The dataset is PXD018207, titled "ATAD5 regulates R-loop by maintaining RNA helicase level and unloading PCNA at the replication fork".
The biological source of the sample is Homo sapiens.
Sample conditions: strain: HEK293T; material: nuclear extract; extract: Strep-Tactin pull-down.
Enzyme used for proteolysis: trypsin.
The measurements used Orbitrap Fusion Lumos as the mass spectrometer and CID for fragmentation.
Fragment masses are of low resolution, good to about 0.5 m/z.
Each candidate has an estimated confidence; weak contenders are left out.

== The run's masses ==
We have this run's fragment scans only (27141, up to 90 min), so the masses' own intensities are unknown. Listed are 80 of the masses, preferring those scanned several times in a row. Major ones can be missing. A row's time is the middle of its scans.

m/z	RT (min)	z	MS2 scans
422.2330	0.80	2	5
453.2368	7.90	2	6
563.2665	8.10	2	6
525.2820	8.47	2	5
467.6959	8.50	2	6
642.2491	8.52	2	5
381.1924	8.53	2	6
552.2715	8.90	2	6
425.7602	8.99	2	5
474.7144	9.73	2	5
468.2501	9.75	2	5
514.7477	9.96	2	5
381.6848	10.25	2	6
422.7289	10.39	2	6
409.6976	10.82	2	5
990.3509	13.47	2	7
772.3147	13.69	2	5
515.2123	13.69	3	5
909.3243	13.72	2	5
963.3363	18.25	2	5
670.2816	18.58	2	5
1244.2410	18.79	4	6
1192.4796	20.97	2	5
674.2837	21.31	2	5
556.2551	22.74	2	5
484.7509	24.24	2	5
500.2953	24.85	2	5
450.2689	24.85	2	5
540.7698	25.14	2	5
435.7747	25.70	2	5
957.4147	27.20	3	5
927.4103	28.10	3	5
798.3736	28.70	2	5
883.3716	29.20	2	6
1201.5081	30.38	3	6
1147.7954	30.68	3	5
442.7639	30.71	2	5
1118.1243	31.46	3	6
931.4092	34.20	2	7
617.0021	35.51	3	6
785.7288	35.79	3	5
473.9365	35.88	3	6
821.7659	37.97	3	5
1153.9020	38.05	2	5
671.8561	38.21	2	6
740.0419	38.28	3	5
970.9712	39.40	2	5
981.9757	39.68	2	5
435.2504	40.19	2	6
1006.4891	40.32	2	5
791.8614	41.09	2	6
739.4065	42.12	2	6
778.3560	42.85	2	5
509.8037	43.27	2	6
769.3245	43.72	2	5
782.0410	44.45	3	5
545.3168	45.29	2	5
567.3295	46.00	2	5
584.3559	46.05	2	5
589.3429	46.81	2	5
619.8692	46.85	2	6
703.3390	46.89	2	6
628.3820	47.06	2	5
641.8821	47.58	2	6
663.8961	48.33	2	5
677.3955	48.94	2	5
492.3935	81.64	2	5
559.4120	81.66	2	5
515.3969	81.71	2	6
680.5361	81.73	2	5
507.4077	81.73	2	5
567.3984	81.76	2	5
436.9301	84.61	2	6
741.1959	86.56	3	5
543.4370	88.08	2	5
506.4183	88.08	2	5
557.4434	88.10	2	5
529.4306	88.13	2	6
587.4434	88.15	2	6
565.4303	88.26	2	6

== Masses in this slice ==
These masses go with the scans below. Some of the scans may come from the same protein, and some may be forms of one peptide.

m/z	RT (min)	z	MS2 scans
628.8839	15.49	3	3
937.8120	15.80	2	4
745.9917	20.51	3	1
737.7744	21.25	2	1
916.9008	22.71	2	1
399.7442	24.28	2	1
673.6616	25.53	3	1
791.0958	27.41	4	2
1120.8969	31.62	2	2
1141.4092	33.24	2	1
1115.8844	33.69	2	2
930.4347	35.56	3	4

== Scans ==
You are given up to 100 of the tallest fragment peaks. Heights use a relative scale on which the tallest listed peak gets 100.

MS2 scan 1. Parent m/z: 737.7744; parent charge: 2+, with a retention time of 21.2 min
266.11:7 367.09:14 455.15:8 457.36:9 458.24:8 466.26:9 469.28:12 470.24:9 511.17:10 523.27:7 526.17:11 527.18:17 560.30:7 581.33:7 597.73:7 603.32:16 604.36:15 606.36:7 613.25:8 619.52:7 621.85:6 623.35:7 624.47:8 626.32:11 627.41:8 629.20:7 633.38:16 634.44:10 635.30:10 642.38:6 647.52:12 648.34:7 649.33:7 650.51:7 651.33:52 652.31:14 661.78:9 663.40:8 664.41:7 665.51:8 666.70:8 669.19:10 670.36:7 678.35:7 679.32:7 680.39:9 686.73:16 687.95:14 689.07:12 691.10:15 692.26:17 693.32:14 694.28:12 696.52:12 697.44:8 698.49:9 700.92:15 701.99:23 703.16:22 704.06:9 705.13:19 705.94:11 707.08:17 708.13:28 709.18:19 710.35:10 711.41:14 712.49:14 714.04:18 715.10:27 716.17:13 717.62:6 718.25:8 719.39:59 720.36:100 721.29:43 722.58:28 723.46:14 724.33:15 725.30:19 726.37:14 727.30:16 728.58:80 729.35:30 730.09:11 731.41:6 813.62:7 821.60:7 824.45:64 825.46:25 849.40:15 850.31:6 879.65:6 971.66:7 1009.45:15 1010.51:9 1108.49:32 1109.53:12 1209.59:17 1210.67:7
Possible sequences: {"TTC(+57.02)C(+57.02)QPTC(+57.02)LSSC(+57.02)": 0.99}
Peak labels: y2 266.11, y4 466.26, b4 523.27, a5 623.35, y5 626.32, b5-H2O 633.38, b5 651.33, b5 M+1 652.31, y6 727.30, p-H2O++ 728.58, b6-NH3 731.41, y7 824.45, y7 M+1 825.46, b7 849.40, b7 M+1 850.31, b8 1009.45, b8 M+1 1010.51, b10 1209.59, b10 M+1 1210.67

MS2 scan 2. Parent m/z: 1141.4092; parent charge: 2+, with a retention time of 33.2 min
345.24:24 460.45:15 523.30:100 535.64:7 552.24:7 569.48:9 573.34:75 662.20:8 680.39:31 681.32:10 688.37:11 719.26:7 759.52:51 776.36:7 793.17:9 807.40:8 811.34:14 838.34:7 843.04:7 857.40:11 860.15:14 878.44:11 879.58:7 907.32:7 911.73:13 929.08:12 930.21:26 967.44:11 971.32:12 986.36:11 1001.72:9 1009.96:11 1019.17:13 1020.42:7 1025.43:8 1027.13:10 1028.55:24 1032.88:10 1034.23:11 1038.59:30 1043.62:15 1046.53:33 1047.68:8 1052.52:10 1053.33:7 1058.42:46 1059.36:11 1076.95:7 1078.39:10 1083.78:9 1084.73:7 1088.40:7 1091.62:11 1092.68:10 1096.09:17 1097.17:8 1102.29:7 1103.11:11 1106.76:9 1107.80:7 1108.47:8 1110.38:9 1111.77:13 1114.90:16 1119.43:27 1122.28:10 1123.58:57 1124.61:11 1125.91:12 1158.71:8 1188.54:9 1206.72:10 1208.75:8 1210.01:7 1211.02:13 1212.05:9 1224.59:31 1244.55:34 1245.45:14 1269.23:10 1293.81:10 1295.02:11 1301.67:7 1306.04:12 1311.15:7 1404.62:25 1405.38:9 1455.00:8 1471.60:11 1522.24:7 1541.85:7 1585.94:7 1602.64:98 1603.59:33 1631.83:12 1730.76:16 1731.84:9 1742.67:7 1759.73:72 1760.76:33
Possible sequences: {"(+42.01)-TTC(+57.02)FQPTC(+57.02)VSSC(+57.02)C(+57.02)QPSC(+57.02)C(+57.02)": 0.75}
Peak labels: y4 523.30, b4 552.24, b5 680.39, b5 M+1 681.32, b6-H2O 759.52, y6 811.34, b7 878.44, b7 M+1 879.58, y7 971.32, b8-H2O 1020.42, b8 1038.59, y8 1058.42, y8 M+1 1059.36, b10 1224.59, y10 1244.55, y10 M+1 1245.45, y11 1404.62, b12 1471.60, y13 1602.64, y13 M+1 1603.59, b13 1631.83, y14 1730.76, y14 M+1 1731.84, b14-NH3 1742.67, b14 1759.73, b14 M+1 1760.76

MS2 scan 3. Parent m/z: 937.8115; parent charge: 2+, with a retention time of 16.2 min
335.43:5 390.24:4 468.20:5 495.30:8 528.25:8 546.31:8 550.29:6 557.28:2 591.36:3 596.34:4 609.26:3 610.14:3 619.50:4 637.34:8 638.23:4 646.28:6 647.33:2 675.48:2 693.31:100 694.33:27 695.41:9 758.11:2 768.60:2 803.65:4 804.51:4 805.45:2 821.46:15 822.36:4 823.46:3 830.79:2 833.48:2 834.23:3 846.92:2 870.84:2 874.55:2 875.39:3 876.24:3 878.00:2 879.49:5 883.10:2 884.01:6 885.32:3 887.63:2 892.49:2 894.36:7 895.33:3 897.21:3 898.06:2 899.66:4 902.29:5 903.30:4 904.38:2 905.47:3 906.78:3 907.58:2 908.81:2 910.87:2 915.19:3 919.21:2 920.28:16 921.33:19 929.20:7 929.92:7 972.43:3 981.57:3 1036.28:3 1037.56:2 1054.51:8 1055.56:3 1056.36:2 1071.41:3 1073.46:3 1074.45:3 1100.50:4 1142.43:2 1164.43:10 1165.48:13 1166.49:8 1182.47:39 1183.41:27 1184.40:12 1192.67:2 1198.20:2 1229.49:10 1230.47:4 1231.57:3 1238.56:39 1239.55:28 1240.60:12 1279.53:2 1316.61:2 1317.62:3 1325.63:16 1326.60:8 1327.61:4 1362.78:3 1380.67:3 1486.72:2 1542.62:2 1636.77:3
Possible sequences: {"THC(+47.98)C(+57.02)SPC(+57.02)C(+57.02)QPTC(+57.02)C(+57.02)R": 0.90}
Peak labels: b3 390.24, y3 495.30, b4 550.29, y4 596.34, a5 609.26, b5 637.34, b5 M+1 638.23, y5 693.31, y5 M+1 694.33, y6 821.46, y6 M+1 822.36, b7 894.36, b7 M+1 895.33, y7 981.57, b8 1054.51, b8 M+1 1055.56, b9-H2O 1164.43, b9-NH3 1165.48, b9-NH3 M+1 1166.49, b9 1182.47, b9 M+1 1183.41, y9 1238.56, y9 M+1 1239.55, b10 1279.53, y10 1325.63, y10 M+1 1326.60, b11 1380.67

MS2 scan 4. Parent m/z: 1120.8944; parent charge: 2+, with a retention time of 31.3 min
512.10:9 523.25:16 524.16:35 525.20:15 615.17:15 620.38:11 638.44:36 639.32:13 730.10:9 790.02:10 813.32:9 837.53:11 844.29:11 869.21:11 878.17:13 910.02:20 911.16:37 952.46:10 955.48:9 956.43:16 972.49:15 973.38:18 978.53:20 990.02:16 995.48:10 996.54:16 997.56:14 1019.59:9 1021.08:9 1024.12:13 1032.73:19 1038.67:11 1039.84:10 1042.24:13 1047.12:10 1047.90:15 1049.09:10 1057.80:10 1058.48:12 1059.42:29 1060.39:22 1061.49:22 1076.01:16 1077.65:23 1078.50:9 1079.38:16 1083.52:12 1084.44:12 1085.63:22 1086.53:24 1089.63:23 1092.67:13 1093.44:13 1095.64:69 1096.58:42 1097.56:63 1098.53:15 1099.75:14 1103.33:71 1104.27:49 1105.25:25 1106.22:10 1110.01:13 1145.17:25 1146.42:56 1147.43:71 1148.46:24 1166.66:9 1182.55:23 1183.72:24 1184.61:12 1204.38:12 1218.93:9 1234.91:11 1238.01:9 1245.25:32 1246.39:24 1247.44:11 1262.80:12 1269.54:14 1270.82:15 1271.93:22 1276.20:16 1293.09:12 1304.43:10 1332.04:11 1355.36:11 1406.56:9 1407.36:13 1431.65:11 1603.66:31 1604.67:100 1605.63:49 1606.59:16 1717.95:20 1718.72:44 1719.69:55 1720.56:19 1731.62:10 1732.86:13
Possible sequences: {"TTC(+57.02)FQPTC(+57.02)VSSC(+57.02)C(+57.02)Q(+0.98)PSC(+57.02)C(+57.02)": 0.85}
Peak labels: y4 523.25, b5-H2O 620.38, b5 638.44, b5 M+1 639.32, y7 972.49, b8-H2O 978.53, b8 996.54, y8 1059.42, y8 M+1 1060.39, b9-H2O 1077.65, b9 1095.64, b9 M+1 1096.58, y9 1146.42, b10 1182.55, b11 1269.54, y13 1603.66, b14 1718.72, b14 M+1 1719.69, y14 1731.62

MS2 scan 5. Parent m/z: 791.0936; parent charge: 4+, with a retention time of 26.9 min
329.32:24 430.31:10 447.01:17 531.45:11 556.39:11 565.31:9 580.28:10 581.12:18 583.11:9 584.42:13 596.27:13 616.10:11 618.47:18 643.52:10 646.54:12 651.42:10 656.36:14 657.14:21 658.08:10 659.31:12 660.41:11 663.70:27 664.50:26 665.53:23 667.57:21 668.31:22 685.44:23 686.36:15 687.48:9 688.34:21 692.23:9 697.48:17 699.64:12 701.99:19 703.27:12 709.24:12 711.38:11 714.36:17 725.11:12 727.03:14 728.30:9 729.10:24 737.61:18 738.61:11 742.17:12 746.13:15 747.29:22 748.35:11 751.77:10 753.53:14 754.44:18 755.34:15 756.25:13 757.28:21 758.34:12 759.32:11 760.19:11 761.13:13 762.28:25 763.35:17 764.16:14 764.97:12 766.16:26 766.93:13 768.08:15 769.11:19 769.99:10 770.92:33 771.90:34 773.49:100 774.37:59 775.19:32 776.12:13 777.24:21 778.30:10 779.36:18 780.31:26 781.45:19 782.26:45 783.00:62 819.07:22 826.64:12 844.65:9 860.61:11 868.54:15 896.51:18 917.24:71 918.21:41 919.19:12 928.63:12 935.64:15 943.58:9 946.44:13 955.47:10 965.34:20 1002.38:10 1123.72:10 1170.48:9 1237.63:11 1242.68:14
Possible sequences: {"RPAC(+57.02)VTSYSC(+47.98)RPVYFRPSC(+57.02)TESDSC(+57.02)K": 0.85}
Peak labels: b5 584.42, y5 596.27, b6 685.44, y6 725.11, y13++ 819.07, y14++ 868.54, y15++ 917.24, y10 1170.48

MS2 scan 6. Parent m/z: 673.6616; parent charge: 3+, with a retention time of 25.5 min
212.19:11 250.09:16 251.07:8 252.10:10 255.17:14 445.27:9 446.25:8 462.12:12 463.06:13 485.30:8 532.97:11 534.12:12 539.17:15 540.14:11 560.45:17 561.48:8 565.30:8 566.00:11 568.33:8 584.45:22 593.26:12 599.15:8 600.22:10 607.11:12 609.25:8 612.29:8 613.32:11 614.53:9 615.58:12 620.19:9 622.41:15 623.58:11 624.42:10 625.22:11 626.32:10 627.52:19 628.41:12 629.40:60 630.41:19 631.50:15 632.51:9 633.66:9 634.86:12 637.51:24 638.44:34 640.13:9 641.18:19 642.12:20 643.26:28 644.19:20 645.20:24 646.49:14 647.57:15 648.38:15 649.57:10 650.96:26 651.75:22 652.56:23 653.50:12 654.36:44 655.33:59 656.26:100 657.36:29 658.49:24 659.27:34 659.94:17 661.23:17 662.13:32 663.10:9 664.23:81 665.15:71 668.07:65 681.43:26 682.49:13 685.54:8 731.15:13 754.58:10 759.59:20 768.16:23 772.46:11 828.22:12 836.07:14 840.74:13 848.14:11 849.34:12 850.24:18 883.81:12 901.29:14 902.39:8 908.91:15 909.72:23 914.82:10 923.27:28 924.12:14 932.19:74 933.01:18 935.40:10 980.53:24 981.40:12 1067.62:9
Possible sequences: {"RPAC(+57.02)VTSYSC(+57.02)RPVYFR": 0.99}
Peak labels: y4 or b5 584.45, y5 681.43, y5 M+1 682.49, b6 685.54, y12++ or b13++ 768.16, b7 772.46, y13++ 848.14, y14++ 883.81, b15++ or y15-H2O++ 923.27, y15++ 932.19, b8 935.40

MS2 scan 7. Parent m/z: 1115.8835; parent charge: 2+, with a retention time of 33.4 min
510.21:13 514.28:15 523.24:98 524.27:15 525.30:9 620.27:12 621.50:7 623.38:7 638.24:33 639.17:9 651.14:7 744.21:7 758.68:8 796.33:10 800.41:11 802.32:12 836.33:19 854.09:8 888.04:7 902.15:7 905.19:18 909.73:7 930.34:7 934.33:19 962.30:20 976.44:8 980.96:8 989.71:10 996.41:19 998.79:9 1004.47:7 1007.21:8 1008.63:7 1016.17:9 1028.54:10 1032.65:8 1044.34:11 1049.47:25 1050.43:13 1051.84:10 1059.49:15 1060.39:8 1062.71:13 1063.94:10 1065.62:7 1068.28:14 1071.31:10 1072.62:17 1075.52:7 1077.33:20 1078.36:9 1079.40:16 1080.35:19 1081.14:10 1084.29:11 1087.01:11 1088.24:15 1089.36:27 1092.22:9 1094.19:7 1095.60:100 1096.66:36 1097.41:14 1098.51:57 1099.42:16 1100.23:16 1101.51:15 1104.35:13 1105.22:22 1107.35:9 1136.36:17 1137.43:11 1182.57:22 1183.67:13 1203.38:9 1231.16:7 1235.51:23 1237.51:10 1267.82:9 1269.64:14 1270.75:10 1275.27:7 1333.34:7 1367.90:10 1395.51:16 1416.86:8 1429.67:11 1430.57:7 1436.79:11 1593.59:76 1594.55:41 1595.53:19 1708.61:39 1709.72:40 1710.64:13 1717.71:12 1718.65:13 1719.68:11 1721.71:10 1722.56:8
Compared with scan 4, this peptide measures about 10.02 Da lighter. Recurring here: scan 4's b5, b8, b9, b10, b11 and y4. Shifted by that mass: that scan's b14 to 1708.61, y7 to 962.30, y8 to 1049.47, y9 to 1136.36, y13 to 1593.59.
Possible sequences: {"TTC(+57.02)FQPTC(+57.02)VSSC(+57.02)C(+47.98)QPSC(+57.02)C(+57.02)": 0.90}
Peak labels: b4 510.21, y4 523.24, y4 M+1 524.27, b5-H2O 620.27, b5 638.24, b5 M+1 639.17, y5 651.14, y6 802.32, b7 836.33, y7 962.30, b8 996.41, y8 1049.47, y8 M+1 1050.43, b9 1095.60, b9 M+1 1096.66, y9 1136.36, y9 M+1 1137.43, b10 1182.57, b10 M+1 1183.67, y10 1235.51, b11 1269.64, b11 M+1 1270.75, y11 1395.51, b12 1429.67, b12 M+1 1430.57, y13 1593.59, y13 M+1 1594.55, b14 1708.61, b14 M+1 1709.72, y14 1721.71, y14 M+1 1722.56

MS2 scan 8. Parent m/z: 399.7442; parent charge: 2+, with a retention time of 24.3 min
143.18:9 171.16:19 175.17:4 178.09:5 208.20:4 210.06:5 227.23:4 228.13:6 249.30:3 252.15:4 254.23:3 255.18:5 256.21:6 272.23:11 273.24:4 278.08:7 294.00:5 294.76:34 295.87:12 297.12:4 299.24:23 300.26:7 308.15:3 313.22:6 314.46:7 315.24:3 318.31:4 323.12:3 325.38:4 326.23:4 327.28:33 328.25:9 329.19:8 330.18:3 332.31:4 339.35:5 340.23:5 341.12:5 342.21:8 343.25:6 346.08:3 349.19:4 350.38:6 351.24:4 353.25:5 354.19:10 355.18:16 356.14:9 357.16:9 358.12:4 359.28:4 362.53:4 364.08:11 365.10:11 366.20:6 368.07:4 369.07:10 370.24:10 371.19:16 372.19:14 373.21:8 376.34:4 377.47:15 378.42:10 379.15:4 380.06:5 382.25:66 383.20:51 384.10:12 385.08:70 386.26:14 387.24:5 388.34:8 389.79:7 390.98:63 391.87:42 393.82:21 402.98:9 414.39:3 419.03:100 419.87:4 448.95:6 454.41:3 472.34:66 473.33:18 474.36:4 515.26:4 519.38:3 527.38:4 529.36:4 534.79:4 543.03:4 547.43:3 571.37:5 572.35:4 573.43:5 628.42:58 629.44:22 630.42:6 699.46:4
Possible sequences: {"AVGVSLPR": 0.99}
Peak labels: a2 143.18, b2 171.16, y1 175.17, b3 228.13, y2-H2O 254.23, y2-NH3 255.18, y2 272.23, a4 299.24, b4 327.28, p-H2O++ 390.98, y4 472.34, y4 M+1 473.33, b6 527.38, y5 571.37, y6 628.42, y6 M+1 629.44

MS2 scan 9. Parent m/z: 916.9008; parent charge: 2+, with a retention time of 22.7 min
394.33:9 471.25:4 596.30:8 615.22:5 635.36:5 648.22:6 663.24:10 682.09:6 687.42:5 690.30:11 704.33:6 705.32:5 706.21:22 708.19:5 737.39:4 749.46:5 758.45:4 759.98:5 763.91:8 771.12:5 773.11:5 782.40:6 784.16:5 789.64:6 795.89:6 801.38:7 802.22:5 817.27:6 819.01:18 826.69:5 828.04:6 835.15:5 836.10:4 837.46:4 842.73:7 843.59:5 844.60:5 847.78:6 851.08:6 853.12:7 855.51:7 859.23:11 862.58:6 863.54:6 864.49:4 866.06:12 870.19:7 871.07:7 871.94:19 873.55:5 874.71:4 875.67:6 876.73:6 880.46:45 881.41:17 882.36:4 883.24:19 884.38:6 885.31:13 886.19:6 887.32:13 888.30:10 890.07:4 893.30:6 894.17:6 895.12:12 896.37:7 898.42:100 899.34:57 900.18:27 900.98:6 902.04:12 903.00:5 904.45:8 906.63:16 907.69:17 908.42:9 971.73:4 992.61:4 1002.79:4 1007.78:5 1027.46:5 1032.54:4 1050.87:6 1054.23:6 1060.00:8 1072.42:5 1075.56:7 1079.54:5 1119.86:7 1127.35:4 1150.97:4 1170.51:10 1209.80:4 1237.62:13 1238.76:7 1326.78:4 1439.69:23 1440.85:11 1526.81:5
Compared with scan 5, the neutral mass is about 1328.56 Da lighter. The peaks in common include that scan's y5, y10 and y13++.
Possible sequences: {"PVYFRPSC(+57.02)TESDSC(+57.02)K": 0.90}
Peak labels: y3 394.33, y5 596.30, a5 635.36, y12++ 737.39, b13++ 763.91, y13++ 819.01, y10 1170.51, b10 1237.62, b10 M+1 1238.76, b12 1439.69, b12 M+1 1440.85, b13 1526.81

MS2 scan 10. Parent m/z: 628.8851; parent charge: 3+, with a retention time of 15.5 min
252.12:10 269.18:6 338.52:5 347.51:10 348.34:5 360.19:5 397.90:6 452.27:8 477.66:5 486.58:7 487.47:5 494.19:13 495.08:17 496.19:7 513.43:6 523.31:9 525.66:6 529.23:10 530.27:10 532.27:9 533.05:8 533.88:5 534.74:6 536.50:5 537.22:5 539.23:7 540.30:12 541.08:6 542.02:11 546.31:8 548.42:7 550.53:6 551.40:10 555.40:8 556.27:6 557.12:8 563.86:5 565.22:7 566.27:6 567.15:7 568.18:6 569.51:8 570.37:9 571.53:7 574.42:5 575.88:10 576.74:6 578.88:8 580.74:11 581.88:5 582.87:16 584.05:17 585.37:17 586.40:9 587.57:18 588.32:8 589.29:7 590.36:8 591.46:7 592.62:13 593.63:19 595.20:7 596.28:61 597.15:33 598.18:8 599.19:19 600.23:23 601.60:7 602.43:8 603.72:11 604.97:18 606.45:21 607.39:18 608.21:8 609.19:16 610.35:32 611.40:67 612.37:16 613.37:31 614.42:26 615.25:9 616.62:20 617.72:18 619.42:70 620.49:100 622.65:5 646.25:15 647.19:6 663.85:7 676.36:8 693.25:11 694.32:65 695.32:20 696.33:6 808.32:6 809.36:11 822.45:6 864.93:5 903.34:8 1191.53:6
Possible sequences: {"THC(+57.02)C(+57.02)SPC(+57.02)C(+57.02)QPTC(+57.02)C(+57.02)R(+0.98)": 0.65, "THC(+57.02)C(+57.02)SPC(+57.02)C(+57.02)Q(+0.98)PTC(+57.02)C(+57.02)R": 0.10}
Localization is not certain.
Peak labels (top candidate): b7++ 452.27, b8-H2O++ 523.31, b8++ 532.27, b9++ 596.28, y9-H2O++ 611.40, y9++ 620.49, b5 646.25, b5 M+1 647.19, y10++ 663.85, y5 694.32, y6 822.45, b7 903.34, b9 1191.53

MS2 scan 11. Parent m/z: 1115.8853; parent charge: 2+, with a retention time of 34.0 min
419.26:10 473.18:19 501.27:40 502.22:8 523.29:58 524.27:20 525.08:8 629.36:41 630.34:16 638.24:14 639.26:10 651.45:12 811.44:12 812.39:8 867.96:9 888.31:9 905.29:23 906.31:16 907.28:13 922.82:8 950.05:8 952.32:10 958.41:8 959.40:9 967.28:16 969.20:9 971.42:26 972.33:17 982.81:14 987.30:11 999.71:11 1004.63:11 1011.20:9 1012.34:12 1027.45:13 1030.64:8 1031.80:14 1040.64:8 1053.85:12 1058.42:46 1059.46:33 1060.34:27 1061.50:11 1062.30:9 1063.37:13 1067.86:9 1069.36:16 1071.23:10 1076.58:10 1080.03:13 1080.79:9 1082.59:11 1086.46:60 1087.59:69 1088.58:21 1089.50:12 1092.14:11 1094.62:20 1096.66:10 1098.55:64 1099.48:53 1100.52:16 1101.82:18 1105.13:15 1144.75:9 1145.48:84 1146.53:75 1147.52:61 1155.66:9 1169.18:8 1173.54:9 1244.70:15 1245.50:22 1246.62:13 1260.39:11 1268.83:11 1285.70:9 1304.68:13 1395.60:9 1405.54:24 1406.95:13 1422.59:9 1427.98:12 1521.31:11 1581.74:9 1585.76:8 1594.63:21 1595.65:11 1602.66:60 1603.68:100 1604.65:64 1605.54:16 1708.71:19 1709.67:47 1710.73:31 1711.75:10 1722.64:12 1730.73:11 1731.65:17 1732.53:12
Same precursor as scan 7. A modification may sit on another residue here, which would move the fragments between the two sites. Recurring here: scan 7's b5, b14, y4, y5 and y11.
Possible sequences: {"TTC(+57.02)FQPTC(+47.98)VSSC(+57.02)C(+57.02)QPSC(+57.02)C(+57.02)": 0.85}
Peak labels: y4 523.29, y4 M+1 524.27, b5 638.24, y5 651.45, y6 811.44, a8 959.40, y7 971.42, y7 M+1 972.33, y8 1058.42, y8 M+1 1059.46, b9 1086.46, y9 1145.48, y9 M+1 1146.53, b10 1173.54, y11 1395.60, b14 1708.71

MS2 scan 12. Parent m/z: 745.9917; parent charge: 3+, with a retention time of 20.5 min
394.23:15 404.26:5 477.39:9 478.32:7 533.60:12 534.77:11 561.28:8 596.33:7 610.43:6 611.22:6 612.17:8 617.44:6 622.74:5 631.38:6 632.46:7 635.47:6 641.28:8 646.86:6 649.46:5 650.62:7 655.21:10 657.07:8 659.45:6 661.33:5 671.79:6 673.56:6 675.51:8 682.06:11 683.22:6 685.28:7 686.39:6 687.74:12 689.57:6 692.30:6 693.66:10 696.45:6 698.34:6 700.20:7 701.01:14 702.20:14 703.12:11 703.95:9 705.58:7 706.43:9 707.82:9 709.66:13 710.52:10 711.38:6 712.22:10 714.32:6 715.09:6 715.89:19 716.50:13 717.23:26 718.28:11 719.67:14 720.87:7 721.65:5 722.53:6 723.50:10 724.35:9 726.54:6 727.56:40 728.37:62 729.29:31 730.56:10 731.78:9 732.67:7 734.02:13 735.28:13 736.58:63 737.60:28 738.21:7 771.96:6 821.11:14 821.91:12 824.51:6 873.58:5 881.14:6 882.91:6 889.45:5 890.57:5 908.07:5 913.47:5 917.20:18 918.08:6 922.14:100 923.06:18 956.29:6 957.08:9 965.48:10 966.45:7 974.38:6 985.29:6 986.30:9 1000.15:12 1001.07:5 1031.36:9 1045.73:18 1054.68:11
Relative to scan 9, this peptide measures about 403.17 Da heavier. The peaks in common include that scan's y3 and y5. Shifted by that mass, divided by the ion's charge: scan 9's b13++ to 965.48 (b16++ here).
Possible sequences: {"SC(+57.02)RPVYFRPSC(+57.02)TESDSC(+57.02)K": 0.98}
Peak labels: y3 394.23, b3 404.26, y5 596.33, y17+++ 717.23, y12-H2O++ 728.37, b13++ 821.11, y15++ 917.20, b15++ 922.14, b16++ 965.48, y8 986.30, b17++ 1045.73

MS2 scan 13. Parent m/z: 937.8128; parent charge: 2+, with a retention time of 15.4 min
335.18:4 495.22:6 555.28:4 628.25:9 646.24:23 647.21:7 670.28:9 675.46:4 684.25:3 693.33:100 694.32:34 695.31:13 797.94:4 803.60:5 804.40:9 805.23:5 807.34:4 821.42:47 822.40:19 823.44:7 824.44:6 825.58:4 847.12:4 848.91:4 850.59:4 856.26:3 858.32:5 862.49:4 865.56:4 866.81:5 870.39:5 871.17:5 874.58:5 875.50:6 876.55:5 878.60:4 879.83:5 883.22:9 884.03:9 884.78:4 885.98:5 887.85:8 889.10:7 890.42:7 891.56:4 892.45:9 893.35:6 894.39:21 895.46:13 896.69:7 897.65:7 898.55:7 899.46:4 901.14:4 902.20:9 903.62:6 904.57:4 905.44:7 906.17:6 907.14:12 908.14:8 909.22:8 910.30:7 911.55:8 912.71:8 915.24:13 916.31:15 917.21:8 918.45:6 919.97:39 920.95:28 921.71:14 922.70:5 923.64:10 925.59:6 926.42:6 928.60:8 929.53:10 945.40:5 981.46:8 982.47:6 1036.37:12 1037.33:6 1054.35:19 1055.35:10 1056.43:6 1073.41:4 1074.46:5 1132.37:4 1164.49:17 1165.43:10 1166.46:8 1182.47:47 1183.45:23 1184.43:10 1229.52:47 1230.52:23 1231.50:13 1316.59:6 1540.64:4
The same precursor as scan 3. A modification may sit on another residue here, which would move the fragments between the two sites. The peaks in common include scan 3's b7, b8, b9, y3, y5, y6 and y7.
Possible sequences: {"THC(+57.02)C(+57.02)SPC(+47.98)C(+57.02)QPTC(+57.02)C(+57.02)R": 0.90}
Peak labels: y2 335.18, y3 495.22, b5-H2O 628.25, b5 646.24, b5 M+1 647.21, y5 693.33, y5 M+1 694.32, y6-NH3 804.40, y6-NH3 M+1 805.23, y6 821.42, y6 M+1 822.40, b7 894.39, b7 M+1 895.46, y7 981.46, y7 M+1 982.47, b8-H2O 1036.37, b8-H2O M+1 1037.33, b8 1054.35, b8 M+1 1055.35, y8 1132.37, b9-H2O 1164.49, b9 1182.47, b9 M+1 1183.45, y9 1229.52, y9 M+1 1230.52, y10 1316.59, b12 1540.64

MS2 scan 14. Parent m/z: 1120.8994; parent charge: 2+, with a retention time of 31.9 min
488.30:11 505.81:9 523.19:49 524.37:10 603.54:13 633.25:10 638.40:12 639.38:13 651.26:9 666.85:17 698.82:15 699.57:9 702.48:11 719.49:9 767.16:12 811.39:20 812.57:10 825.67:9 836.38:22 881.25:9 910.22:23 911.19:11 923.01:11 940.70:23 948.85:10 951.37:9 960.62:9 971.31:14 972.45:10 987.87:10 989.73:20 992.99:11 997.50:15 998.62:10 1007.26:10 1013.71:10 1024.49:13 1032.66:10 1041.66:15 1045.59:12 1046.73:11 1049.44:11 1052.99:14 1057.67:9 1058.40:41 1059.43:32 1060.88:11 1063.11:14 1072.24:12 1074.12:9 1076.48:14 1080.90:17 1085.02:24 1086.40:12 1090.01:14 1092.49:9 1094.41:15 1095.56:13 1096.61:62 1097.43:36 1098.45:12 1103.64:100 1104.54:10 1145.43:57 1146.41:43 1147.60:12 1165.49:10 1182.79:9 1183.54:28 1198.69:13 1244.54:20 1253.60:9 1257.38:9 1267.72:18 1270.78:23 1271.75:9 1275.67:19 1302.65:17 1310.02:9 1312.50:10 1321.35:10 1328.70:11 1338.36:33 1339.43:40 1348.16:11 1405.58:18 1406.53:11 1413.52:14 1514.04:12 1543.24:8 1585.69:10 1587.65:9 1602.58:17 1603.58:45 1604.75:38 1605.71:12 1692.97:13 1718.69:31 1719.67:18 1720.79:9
Against scan 11, the neutral mass is about 10.03 Da heavier. Recurring here: that scan's y4, y5, y6, y7, y8 and y9. Shifted by that mass: that scan's b9 to 1096.61, b10 to 1183.54, b14 to 1718.69.
Possible sequences: {"TTC(+57.02)FQ(+0.98)PTC(+57.02)VSSC(+57.02)C(+57.02)QPSC(+57.02)C(+57.02)": 0.75}
Peak labels: y4 523.19, y4 M+1 524.37, y5-H2O 633.25, b5 639.38, y5 651.26, y6 811.39, y6 M+1 812.57, y7 971.31, y7 M+1 972.45, b8 997.50, b8 M+1 998.62, y8 1058.40, y8 M+1 1059.43, b9 1096.61, b9 M+1 1097.43, y9 1145.43, y9 M+1 1146.41, b10-H2O 1165.49, b10 1183.54, y10 1244.54, b11-NH3 1253.60, y13 1602.58, b14 1718.69, b14 M+1 1719.67

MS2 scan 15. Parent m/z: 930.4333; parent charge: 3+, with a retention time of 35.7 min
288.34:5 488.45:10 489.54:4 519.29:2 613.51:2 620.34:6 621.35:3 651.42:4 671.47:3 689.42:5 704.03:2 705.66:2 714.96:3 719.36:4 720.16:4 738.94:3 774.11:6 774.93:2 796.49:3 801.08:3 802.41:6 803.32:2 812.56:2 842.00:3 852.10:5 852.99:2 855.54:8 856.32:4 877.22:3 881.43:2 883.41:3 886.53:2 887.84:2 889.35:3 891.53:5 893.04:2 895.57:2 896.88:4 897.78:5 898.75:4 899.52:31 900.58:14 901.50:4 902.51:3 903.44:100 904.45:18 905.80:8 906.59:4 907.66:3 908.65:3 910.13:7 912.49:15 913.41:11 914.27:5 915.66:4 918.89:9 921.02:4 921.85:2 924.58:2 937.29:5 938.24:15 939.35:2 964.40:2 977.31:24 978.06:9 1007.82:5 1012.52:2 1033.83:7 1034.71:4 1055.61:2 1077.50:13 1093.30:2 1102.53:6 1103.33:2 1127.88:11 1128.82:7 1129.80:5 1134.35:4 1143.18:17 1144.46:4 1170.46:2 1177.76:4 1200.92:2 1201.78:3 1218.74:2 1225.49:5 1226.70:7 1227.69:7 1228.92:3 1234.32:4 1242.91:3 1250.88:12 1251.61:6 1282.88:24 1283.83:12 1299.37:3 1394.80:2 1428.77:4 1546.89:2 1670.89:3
Possible sequences: {"QPYM(+15.99)TSISYRPAC(+57.02)YRPC(+47.98)YSILR": 0.90}
Peak labels: y2 288.34, y4 488.45, y4 M+1 489.54, y5 651.42, y6 802.41, y6 M+1 803.32, y13++ 852.10, y7-H2O 881.43, y7 899.52, y7 M+1 900.58, y15++ 977.31, y8 1055.61, y17++ 1077.50, y18++ 1127.88, y9 1218.74, b20++ 1251.61, y20++ 1282.88

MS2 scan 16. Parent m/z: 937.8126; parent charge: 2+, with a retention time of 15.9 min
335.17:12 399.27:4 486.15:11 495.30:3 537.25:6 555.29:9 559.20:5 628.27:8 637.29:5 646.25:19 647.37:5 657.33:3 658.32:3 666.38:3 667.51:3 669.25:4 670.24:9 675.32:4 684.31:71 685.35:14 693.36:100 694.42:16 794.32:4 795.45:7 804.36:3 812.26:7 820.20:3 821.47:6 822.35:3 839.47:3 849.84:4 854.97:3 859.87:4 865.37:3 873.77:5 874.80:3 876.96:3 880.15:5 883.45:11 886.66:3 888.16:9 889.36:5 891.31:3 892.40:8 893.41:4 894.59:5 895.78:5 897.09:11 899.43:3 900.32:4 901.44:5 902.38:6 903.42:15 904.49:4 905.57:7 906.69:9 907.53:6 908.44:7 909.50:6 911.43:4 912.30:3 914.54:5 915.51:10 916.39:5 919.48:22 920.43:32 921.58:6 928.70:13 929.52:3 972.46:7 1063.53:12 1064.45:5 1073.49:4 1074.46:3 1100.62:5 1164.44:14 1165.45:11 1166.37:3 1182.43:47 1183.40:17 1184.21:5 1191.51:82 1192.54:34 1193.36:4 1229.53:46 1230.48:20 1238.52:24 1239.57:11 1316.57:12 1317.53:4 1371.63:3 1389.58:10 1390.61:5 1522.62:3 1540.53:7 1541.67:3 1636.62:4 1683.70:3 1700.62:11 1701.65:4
Same precursor as scan 13. A modification may sit on another residue here, which would move the fragments between the two sites. Recurring here: that scan's b5, b12, y2, y9 and y10.
Possible sequences: {"THC(+57.02)C(+57.02)SPC(+57.02)C(+57.02)QPTC(+47.98)C(+57.02)R": 0.90}
Peak labels: y2 335.17, b3 399.27, y3 486.15, b4 559.20, b5-H2O 628.27, b5 646.25, b5 M+1 647.37, y5-H2O 666.38, y5 684.31, y5 M+1 685.35, y6-H2O 794.32, y6-NH3 795.45, y6 812.26, b7 903.42, b7 M+1 904.49, p-H2O++ 928.70, y7 972.46, b8 1063.53, b8 M+1 1064.45, b9 1191.51, b9 M+1 1192.54, y9 1229.53, y9 M+1 1230.48, y10 1316.57, y10 M+1 1317.53, b11-H2O 1371.63, b11 1389.58, b11 M+1 1390.61, b12-H2O 1522.62, b12 1540.53, b12 M+1 1541.67, y12 1636.62, b13 1700.62, b13 M+1 1701.65

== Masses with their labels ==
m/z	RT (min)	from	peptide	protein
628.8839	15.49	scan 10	THC(+57.02)C(+57.02)SPC(+57.02)C(+57.02)QPTC(+57.02)C(+57.02)R(+0.98) (uncertain)	KRTAP9-9 (or a close relative), a contaminant, if the peptide is right
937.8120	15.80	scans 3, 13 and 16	THC(+57.02)C(+57.02)SPC(+57.02)C(+57.02)QPTC(+47.98)C(+57.02)R	KRTAP9-9 (or a close relative), a contaminant
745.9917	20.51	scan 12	SC(+57.02)RPVYFRPSC(+57.02)TESDSC(+57.02)K	KRTAP16-1 (or a close relative), a contaminant
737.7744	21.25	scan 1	TTC(+57.02)C(+57.02)QPTC(+57.02)LSSC(+57.02)	KRTAP9-9 (or a close relative), a contaminant
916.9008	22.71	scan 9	PVYFRPSC(+57.02)TESDSC(+57.02)K	KRTAP16-1 (or a close relative), a contaminant
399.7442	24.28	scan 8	AVGVSLPR	TTN
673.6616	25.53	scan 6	RPAC(+57.02)VTSYSC(+57.02)RPVYFR	KRTAP16-1 (or a close relative), a contaminant
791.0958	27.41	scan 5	RPAC(+57.02)VTSYSC(+47.98)RPVYFRPSC(+57.02)TESDSC(+57.02)K	KRTAP16-1 (or a close relative), a contaminant
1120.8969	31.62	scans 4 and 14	TTC(+57.02)FQPTC(+57.02)VSSC(+57.02)C(+57.02)Q(+0.98)PSC(+57.02)C(+57.02)	KRTAP9-9 (or a close relative), a contaminant
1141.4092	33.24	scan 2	(+42.01)-TTC(+57.02)FQPTC(+57.02)VSSC(+57.02)C(+57.02)QPSC(+57.02)C(+57.02) (uncertain)	KRTAP9-9 (or a close relative), a contaminant, if the peptide is right
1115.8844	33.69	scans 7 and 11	TTC(+57.02)FQPTC(+57.02)VSSC(+57.02)C(+47.98)QPSC(+57.02)C(+57.02)	KRTAP9-9 (or a close relative), a contaminant
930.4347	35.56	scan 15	QPYM(+15.99)TSISYRPAC(+57.02)YRPC(+47.98)YSILR	KRTAP16-1 (or a close relative), a contaminant

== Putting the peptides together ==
- Scans 1, 3, 4, 7, 11, 13 and 16: 3 peptides of Keratin-associated protein 9-9 (KRTAP9-9, Q9BYP9), a common contaminant. These scans cover residues 2-15, 64-75 and 137-154 of its 154 residues. 2 of the peptides could also come from a close relative. Scans 2, 10 and 14 may belong here too.
- Scans 5, 6, 9, 12 and 15: 5 peptides of Keratin-associated protein 16-1 (KRTAP16-1, A8MUX0), a common contaminant. These scans cover residues 413-460 of its 517 residues.